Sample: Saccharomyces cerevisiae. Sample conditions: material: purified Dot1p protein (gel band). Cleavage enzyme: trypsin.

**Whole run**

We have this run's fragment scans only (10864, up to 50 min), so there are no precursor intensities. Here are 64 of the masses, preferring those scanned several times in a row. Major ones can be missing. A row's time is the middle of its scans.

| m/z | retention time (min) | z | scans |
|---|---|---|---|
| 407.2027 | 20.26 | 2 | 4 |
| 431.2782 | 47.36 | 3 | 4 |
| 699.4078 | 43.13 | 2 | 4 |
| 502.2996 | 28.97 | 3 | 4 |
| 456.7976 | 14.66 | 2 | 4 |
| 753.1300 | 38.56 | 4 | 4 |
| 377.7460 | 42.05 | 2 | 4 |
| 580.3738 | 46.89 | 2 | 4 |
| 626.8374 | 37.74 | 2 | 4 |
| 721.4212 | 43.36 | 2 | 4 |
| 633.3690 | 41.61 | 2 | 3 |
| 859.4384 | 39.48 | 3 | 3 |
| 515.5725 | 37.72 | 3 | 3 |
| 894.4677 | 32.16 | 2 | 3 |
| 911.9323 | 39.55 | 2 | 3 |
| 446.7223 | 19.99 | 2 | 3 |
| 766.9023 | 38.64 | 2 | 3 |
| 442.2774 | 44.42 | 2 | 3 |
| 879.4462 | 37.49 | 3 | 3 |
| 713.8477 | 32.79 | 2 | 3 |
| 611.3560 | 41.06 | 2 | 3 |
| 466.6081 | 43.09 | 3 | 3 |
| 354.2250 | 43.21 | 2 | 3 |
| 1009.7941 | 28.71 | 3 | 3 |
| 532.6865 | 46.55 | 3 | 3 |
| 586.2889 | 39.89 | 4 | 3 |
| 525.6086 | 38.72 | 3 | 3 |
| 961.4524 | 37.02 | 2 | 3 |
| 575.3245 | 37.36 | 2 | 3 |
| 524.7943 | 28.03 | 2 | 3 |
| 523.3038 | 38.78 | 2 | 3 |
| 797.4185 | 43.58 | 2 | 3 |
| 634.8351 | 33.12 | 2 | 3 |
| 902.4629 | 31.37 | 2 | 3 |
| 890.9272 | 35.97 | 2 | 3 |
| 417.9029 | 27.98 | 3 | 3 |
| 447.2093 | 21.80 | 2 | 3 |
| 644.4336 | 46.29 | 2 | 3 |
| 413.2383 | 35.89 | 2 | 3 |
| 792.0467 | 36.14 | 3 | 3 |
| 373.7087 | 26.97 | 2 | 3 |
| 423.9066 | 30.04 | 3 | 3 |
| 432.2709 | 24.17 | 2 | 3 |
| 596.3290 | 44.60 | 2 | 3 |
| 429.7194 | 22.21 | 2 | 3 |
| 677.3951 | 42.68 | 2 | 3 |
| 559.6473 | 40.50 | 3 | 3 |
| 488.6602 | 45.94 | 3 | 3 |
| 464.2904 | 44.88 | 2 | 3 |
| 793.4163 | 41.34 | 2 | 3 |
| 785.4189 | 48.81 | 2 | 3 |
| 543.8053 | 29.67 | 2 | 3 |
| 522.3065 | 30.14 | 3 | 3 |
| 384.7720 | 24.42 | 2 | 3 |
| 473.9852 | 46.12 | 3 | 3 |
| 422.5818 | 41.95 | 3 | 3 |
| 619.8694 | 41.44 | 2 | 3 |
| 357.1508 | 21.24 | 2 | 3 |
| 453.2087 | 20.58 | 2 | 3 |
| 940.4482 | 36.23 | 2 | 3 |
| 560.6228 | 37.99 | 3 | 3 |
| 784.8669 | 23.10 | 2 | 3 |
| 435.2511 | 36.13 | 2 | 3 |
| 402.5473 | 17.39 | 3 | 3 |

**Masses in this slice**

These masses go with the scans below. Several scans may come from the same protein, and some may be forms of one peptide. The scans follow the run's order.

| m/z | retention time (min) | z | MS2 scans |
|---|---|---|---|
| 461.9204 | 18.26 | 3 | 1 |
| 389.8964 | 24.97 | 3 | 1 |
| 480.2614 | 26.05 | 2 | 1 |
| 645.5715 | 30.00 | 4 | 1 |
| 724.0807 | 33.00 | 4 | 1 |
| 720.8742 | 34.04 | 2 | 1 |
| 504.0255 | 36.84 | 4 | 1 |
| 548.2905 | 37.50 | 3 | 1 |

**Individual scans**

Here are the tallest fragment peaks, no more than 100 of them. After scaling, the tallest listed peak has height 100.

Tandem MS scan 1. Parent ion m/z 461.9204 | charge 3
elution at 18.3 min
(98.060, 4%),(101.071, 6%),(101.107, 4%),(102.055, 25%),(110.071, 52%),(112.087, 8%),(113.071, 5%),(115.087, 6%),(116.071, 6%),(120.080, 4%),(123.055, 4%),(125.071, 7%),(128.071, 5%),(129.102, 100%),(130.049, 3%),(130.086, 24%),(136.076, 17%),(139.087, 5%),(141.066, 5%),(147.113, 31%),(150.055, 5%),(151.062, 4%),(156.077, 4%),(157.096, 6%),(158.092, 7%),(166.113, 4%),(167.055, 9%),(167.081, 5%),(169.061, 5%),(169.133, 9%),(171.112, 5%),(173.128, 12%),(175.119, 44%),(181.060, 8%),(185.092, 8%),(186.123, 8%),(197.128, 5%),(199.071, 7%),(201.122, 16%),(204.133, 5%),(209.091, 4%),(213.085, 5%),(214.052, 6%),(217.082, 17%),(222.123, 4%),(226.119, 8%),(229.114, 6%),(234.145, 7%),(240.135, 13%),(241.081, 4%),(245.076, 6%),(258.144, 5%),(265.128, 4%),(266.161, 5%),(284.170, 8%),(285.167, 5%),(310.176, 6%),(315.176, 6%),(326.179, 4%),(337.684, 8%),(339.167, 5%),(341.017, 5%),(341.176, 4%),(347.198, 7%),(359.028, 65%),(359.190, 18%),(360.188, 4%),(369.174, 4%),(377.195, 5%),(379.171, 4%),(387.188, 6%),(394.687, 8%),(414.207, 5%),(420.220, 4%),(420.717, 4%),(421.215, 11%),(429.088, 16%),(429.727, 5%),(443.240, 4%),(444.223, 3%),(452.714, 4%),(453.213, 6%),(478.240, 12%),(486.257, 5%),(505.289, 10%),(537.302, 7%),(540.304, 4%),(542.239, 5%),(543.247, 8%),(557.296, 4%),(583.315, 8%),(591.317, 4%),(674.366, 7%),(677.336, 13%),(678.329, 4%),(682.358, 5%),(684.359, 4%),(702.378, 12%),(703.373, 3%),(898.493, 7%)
Rank 1: VEKEPVGTGKPDK (more likely than not, 75%)
Identified fragments:
* 101.107 = K immonium
* 102.055 = E immonium
* 129.102 = y_1-H2O+
* 130.086 = y_1-NH3+
* 147.113 = y_1+
* 201.122 = a_2+
* 229.114 = b_2+
* 341.176 = y_3-H2O+
* 359.190 = y_3+
* 486.257 = b_4+
* 583.315 = b_5+
* 684.359 = y_7-H2O+
* 702.378 = y_7+
* 898.493 = y_9+

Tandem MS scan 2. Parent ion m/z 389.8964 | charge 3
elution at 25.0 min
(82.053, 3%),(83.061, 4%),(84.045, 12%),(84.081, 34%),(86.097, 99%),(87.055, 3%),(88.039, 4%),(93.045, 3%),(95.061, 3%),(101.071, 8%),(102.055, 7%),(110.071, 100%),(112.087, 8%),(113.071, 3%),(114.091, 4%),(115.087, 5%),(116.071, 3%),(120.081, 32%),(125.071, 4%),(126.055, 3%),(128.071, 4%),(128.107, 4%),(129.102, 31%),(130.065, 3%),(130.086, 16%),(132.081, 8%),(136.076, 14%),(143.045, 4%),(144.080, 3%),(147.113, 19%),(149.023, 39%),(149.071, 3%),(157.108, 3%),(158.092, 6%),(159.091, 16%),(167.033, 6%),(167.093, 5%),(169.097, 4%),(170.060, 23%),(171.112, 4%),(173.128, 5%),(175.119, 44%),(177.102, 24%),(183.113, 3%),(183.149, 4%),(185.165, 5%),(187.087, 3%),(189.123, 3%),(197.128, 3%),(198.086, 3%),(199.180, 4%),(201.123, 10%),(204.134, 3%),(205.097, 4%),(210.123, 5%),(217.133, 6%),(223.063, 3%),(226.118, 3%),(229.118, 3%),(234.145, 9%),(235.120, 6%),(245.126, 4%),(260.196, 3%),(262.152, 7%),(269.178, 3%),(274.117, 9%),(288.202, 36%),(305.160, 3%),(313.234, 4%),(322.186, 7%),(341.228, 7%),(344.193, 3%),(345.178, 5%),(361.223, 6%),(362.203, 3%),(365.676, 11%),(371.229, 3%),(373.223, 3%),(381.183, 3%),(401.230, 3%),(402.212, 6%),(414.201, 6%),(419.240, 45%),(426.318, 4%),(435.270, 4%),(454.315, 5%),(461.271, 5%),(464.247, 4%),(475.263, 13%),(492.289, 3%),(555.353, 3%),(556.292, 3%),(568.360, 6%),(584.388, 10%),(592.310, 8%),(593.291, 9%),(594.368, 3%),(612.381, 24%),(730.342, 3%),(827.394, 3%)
Rank 1: RAILTGHPFR (almost certain, 99%)
Identified fragments:
* 86.097 = L/I immonium
* 110.071 = H immonium
* 112.087 = R-NH3 immonium
* 120.081 = F immonium
* 157.108 = y_1-H2O+
* 158.092 = y_1-NH3+
* 175.119 = y_1+
* 210.123 = y_3++
* 269.178 = b_5-H2O++
* 305.160 = y_2-NH3+
* 313.234 = a_3+
* 322.186 = y_2+
* 341.228 = b_3+
* 401.230 = y_3-H2O+
* 402.212 = y_3-NH3+
* 419.240 = y_3+
* 426.318 = a_4+
* 454.315 = b_4+
* 556.292 = y_4+
* 584.388 = a_6+
* 594.368 = b_6-H2O+
* 612.381 = b_6+

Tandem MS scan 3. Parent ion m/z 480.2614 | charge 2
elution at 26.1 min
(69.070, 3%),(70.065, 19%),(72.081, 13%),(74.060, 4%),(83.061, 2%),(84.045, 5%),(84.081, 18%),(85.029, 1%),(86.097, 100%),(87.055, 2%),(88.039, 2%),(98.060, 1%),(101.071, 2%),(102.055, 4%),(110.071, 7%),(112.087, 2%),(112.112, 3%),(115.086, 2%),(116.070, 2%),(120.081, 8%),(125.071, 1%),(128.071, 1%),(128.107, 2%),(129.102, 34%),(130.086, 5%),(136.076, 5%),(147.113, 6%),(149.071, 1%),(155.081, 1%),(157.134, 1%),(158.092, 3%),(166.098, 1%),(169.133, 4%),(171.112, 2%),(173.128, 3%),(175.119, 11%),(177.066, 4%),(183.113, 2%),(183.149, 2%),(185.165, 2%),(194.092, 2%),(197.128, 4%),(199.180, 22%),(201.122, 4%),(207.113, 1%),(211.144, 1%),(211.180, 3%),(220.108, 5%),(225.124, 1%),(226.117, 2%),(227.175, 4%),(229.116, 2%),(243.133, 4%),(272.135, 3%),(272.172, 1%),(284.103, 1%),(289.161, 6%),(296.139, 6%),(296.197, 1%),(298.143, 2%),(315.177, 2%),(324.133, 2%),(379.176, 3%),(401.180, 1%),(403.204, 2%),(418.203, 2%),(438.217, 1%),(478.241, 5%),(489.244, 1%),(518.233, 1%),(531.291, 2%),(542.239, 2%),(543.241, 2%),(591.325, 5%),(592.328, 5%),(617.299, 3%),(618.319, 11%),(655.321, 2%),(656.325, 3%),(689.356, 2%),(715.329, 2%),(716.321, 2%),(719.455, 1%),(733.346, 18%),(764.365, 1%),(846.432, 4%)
Rank 1: ILDSIENR (almost certain, 99%)
Identified fragments:
* 84.045 = E-H2O immonium
* 86.097 = L/I immonium
* 87.055 = N immonium
* 88.039 = D immonium
* 102.055 = E immonium
* 112.087 = R-NH3 immonium
* 158.092 = y_1-NH3+
* 173.128 = internal-SI-CO
* 175.119 = y_1+
* 183.113 = internal-SI-H2O
* 199.180 = a_2+
* 201.122 = internal-SI
* 225.124 = internal-IE-H2O
* 227.175 = b_2+
* 229.116 = internal-LD
* 243.133 = internal-IE
* 272.135 = y_2-NH3+
* 289.161 = y_2+
* 401.180 = y_3-NH3+
* 418.203 = y_3+
* 531.291 = y_4+
* 618.319 = y_5+
* 716.321 = y_6-NH3+
* 733.346 = y_6+
* 846.432 = y_7+

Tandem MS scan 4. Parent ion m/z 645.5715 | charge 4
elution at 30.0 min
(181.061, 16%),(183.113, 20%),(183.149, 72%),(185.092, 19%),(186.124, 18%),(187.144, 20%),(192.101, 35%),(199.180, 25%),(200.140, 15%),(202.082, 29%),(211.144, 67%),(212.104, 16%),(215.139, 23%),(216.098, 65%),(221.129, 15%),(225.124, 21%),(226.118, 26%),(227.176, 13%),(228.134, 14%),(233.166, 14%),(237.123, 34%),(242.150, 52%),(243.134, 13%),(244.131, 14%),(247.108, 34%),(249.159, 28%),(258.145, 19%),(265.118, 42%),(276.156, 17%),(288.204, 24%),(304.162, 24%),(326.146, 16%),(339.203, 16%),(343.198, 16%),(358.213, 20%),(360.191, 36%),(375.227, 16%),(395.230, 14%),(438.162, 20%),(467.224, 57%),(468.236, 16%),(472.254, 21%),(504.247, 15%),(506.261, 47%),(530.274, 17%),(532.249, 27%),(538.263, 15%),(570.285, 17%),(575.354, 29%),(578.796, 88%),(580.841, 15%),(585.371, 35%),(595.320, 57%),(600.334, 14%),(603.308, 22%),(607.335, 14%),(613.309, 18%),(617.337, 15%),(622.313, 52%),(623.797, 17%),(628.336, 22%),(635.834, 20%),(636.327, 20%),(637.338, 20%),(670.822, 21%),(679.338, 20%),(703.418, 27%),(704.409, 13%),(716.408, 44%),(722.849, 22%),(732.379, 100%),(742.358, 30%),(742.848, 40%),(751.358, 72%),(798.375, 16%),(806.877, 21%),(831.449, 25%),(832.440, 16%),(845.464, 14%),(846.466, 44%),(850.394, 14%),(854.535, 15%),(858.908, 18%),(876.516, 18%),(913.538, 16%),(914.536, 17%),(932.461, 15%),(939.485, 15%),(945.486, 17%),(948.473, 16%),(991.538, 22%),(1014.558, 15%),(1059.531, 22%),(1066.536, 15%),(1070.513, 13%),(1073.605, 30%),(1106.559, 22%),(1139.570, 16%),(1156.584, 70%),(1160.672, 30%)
Rank 1: YTIQPLFSQGSNSPNNVHKYER (almost certain, 99%)
Identified fragments:
* 183.149 = internal-PL-CO
* 185.092 = internal-SP
* 187.144 = internal-TI-CO
* 202.082 = internal-SN
* 211.144 = internal-PL
* 212.104 = internal-PN
* 215.139 = internal-TI
* 216.098 = internal-SQ
* 226.118 = internal-QP
* 237.123 = a_2+
* 242.150 = internal-IQ
* 247.108 = b_2-H2O+
* 265.118 = b_2+
* 304.162 = y_2+
* 326.146 = internal-PNN
* 339.203 = internal-IQP
* 343.198 = internal-TIQ
* 358.213 = internal-PLF
* 360.191 = b_3-H2O+
* 467.224 = y_3+
* 506.261 = b_4+
* 530.274 = y_8++
* 570.285 = y_9-NH3++
* 578.796 = y_9++
* 595.320 = y_4+
* 603.308 = b_5+
* 613.309 = y_10-H2O++
* 622.313 = y_10++
* 670.822 = y_11-NH3++
* 679.338 = y_11++
* 722.849 = y_12++
* 732.379 = y_5+
* 742.358 = y_13-H2O++
* 742.848 = y_13-NH3++
* 751.358 = y_13++
* 806.877 = y_14-NH3++
* 831.449 = y_6+
* 845.464 = b_7-H2O+
* 850.394 = y_15-NH3++
* 858.908 = y_15++
* 945.486 = y_7+
* 1059.531 = y_8+
* 1139.570 = y_9-NH3+
* 1156.584 = y_9+

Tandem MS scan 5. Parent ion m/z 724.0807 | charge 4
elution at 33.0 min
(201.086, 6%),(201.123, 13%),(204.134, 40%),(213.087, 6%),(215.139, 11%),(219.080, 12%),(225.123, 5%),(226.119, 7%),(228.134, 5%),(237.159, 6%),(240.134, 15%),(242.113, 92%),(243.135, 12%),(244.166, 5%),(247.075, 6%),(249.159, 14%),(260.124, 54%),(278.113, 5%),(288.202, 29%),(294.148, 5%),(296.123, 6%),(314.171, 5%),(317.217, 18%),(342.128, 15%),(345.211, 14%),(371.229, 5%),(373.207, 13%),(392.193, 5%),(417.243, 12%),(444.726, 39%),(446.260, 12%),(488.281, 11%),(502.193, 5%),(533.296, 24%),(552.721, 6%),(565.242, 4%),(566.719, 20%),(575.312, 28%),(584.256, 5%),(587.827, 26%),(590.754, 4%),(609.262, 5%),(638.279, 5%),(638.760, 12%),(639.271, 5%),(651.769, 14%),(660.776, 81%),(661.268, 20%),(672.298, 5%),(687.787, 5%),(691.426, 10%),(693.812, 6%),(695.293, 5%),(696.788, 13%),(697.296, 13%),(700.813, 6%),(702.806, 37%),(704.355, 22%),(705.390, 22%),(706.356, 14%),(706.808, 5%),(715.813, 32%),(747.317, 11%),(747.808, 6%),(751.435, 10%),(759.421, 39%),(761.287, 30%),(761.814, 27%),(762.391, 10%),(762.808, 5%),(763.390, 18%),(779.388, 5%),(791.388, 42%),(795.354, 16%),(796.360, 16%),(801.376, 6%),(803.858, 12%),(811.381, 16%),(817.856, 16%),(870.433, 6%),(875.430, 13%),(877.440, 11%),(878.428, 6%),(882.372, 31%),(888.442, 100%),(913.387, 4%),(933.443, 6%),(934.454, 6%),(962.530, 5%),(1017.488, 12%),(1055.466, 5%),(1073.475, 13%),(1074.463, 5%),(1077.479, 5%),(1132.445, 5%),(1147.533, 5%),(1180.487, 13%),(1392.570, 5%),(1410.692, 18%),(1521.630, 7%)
Rank 1: DMEKEDREFPDEIELEPSESAIER (almost certain, 99%)
Identified fragments:
* 219.080 = a_2+
* 247.075 = b_2+
* 314.171 = internal-AIE
* 342.128 = internal-PDE
* 417.243 = y_3+
* 444.726 = y_8++
* 488.281 = y_4+
* 575.312 = y_5+
* 584.256 = internal-PDEIE
* 590.754 = b_9++
* 639.271 = b_10++
* 687.787 = b_11-H2O++
* 696.788 = b_11++
* 697.296 = b_11++ isotope
* 704.355 = y_6+
* 791.388 = y_7+
* 817.856 = b_13++
* 870.433 = y_8-H2O+
* 882.372 = b_14++
* 888.442 = y_8+
* 1017.488 = y_9+
* 1180.487 = b_9+
* 1392.570 = b_11+
* 1521.630 = b_12+

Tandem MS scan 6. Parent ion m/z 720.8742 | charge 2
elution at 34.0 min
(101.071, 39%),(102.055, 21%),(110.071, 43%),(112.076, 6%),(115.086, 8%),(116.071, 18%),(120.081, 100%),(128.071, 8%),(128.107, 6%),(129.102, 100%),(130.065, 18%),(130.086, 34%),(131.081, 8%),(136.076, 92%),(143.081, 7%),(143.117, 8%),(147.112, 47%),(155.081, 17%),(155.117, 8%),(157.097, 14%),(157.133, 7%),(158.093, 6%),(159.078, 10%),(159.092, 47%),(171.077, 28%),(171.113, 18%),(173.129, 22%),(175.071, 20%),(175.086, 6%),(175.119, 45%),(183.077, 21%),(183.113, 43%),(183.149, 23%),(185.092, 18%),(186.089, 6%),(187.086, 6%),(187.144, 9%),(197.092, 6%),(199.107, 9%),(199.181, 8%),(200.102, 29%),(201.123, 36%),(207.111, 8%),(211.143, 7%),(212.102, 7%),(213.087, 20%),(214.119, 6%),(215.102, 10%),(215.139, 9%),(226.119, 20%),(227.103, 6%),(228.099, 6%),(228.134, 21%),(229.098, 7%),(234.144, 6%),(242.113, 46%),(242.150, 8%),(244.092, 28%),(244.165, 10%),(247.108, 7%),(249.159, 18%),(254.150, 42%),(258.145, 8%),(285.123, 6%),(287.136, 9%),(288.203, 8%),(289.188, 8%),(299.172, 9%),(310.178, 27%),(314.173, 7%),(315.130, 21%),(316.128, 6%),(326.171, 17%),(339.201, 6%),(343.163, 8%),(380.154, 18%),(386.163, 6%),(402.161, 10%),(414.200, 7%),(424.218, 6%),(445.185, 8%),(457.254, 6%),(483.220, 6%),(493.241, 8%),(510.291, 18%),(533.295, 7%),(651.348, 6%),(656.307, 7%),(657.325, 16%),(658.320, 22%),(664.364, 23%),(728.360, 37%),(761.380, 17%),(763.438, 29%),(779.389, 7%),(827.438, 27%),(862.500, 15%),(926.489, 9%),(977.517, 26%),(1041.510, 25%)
Rank 1: LSAQDVVAM[Oxidation]SLYK (almost certain, 99%)
Identified fragments:
* 101.071 = Q immonium
* 129.102 = y_1-H2O+
* 130.086 = y_1-NH3+
* 136.076 = Y immonium
* 147.112 = y_1+
* 173.129 = a_2+
* 183.113 = b_2-H2O+
* 201.123 = b_2+
* 244.165 = a_3+
* 254.150 = b_3-H2O+
* 287.136 = internal-SAQ
* 310.178 = y_2+
* 314.173 = internal-DVV
* 315.130 = internal-AQD
* 343.163 = internal-QDV
* 402.161 = internal-SAQD
* 414.200 = internal-AQDV
* 510.291 = y_4+
* 657.325 = y_5+
* 664.364 = y_6-CH4SO+
* 728.360 = y_6+
* 763.438 = y_7-CH4SO+
* 827.438 = y_7+
* 862.500 = y_8-CH4SO+
* 926.489 = y_8+
* 1041.510 = y_9+

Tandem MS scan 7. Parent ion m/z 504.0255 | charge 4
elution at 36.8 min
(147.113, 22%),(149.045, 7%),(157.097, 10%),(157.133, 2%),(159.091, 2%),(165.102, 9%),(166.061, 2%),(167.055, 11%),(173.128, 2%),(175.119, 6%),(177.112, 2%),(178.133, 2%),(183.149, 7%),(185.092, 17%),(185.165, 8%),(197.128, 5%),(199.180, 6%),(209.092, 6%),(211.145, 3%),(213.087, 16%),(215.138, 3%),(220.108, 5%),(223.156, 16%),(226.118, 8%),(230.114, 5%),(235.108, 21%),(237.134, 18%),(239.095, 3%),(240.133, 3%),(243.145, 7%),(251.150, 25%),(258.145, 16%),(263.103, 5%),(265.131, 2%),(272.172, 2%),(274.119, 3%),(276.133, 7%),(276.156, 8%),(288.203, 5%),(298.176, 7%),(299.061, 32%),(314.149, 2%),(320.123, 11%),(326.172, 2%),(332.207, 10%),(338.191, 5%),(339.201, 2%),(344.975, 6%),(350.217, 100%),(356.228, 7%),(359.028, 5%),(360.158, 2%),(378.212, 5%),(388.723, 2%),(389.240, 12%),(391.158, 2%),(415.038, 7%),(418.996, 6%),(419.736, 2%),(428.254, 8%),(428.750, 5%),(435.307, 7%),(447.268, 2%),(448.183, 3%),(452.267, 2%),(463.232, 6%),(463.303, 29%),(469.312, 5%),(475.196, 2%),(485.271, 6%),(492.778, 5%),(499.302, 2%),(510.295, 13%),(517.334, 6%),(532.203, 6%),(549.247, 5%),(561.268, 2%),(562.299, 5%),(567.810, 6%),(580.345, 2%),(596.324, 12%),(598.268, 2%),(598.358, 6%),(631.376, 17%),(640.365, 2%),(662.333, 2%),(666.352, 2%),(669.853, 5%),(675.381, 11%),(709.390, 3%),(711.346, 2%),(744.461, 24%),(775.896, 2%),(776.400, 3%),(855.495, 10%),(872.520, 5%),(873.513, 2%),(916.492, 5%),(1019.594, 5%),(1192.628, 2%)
Rank 1: LVHIPDFGDFQLNKIEK (almost certain, 98%)
Identified fragments:
* 147.113 = y_1+
* 183.149 = internal-IP-CO
* 185.092 = internal-PD-CO
* 185.165 = a_2+
* 211.145 = internal-IP
* 213.087 = internal-PD
* 223.156 = internal-HI-CO
* 235.108 = internal-DF-CO
* 237.134 = internal-VH
* 243.145 = internal-NK
* 251.150 = internal-HI
* 258.145 = y_2-H2O+
* 263.103 = internal-DF
* 276.133 = internal-FQ
* 276.156 = y_2+
* 320.123 = internal-DFG
* 326.172 = internal-IPD
* 332.207 = b_3-H2O+
* 338.191 = b_6++
* 350.217 = b_3+
* 356.228 = internal-LNK
* 360.158 = internal-PDF
* 389.240 = y_3+
* 391.158 = internal-DFQ
* 428.254 = y_7-NH3++
* 435.307 = a_4+
* 447.268 = internal-VHIP
* 448.183 = internal-GDFQ
* 463.232 = internal-HIPD
* 463.303 = b_4+
* 469.312 = internal-LNKI
* 485.271 = internal-NKIE
* 510.295 = y_8++
* 517.334 = y_4+
* 532.203 = internal-PDFGD
* 567.810 = y_9++
* 596.324 = y_10++
* 631.376 = y_5+
* 669.853 = y_11++
* 675.381 = b_6+
* 744.461 = y_6+
* 775.896 = y_13++
* 776.400 = y_13++ isotope
* 855.495 = y_7-NH3+
* 872.520 = y_7+
* 1019.594 = y_8+

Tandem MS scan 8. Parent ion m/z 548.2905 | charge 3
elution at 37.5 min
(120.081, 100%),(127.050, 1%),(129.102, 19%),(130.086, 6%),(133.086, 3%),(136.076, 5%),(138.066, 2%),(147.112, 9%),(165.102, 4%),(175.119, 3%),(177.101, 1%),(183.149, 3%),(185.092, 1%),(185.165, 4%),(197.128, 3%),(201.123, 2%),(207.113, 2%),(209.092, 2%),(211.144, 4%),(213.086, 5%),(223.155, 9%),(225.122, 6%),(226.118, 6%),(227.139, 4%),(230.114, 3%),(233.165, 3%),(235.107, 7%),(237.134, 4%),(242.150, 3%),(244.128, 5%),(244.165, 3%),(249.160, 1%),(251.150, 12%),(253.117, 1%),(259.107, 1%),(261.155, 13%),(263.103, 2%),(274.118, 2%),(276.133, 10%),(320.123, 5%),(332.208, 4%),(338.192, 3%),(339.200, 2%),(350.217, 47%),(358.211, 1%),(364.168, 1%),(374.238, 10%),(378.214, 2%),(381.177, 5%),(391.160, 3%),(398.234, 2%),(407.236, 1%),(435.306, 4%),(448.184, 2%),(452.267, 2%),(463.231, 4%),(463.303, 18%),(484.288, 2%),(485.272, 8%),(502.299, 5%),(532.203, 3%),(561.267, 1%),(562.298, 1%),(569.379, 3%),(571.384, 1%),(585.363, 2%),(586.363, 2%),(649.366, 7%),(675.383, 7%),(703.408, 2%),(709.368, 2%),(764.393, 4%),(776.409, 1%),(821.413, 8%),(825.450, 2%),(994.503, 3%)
Relative to scan 7, the neutral mass is about 370.22 Da lighter. Shared peaks include that scan's b_3+, b_4+, b_6+, b_6++ and y_1+. Shifted by that mass: scan 7's y_5+ to 261.155 (y_2+ here), y_6+ to 374.238 (y_3+ here), y_7+ to 502.299 (y_4+ here), y_8+ to 649.366 (y_5+ here).
Rank 1: LVHIPDFGDFQLNK (almost certain, 98%)
Identified fragments:
* 120.081 = F immonium
* 129.102 = y_1-H2O+
* 130.086 = y_1-NH3+
* 147.112 = y_1+
* 183.149 = internal-IP-CO
* 185.092 = internal-PD-CO
* 185.165 = a_2+
* 211.144 = internal-IP
* 213.086 = internal-PD
* 223.155 = internal-HI-CO
* 235.107 = internal-DF-CO
* 237.134 = internal-VH
* 242.150 = internal-QL
* 244.128 = y_2-NH3+
* 251.150 = internal-HI
* 261.155 = y_2+
* 263.103 = internal-DF
* 276.133 = internal-FQ
* 320.123 = internal-DFG
* 332.208 = b_3-H2O+
* 338.192 = b_6++
* 350.217 = b_3+
* 374.238 = y_3+
* 391.160 = internal-DFQ
* 435.306 = a_4+
* 448.184 = internal-GDFQ
* 463.231 = internal-HIPD
* 463.303 = b_4+
* 484.288 = y_4-H2O+
* 485.272 = y_4-NH3+
* 502.299 = y_4+
* 532.203 = internal-PDFGD
* 649.366 = y_5+
* 675.383 = b_6+
* 764.393 = y_6+
* 821.413 = y_7+
* 994.503 = b_9+

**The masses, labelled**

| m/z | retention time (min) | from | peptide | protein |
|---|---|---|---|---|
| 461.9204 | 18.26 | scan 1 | VEKEPVGTGKPDK (uncertain) | TSR1, if the peptide is right |
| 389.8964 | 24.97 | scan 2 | RAILTGHPFR | TSR1 |
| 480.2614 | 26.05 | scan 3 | ILDSIENR | TSR1 |
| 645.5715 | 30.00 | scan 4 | YTIQPLFSQGSNSPNNVHKYER | TSR1 |
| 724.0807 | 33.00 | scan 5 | DMEKEDREFPDEIELEPSESAIER | TSR1 |
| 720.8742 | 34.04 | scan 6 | LSAQDVVAM[Oxidation]SLYK | TSR1 |
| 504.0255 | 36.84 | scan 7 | LVHIPDFGDFQLNKIEK | TSR1 |
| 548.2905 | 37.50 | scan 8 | LVHIPDFGDFQLNK | TSR1 |

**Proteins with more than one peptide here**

- Scans 2, 3, 4, 5, 6, 7 and 8: 7 peptides of Ribosome biogenesis protein TSR1 (TSR1, Q07381). These scans cover residues 66-73, 292-308, 474-497, 623-644, 700-709 and 763-775 of its 788 residues. Scan 1 may belong here too.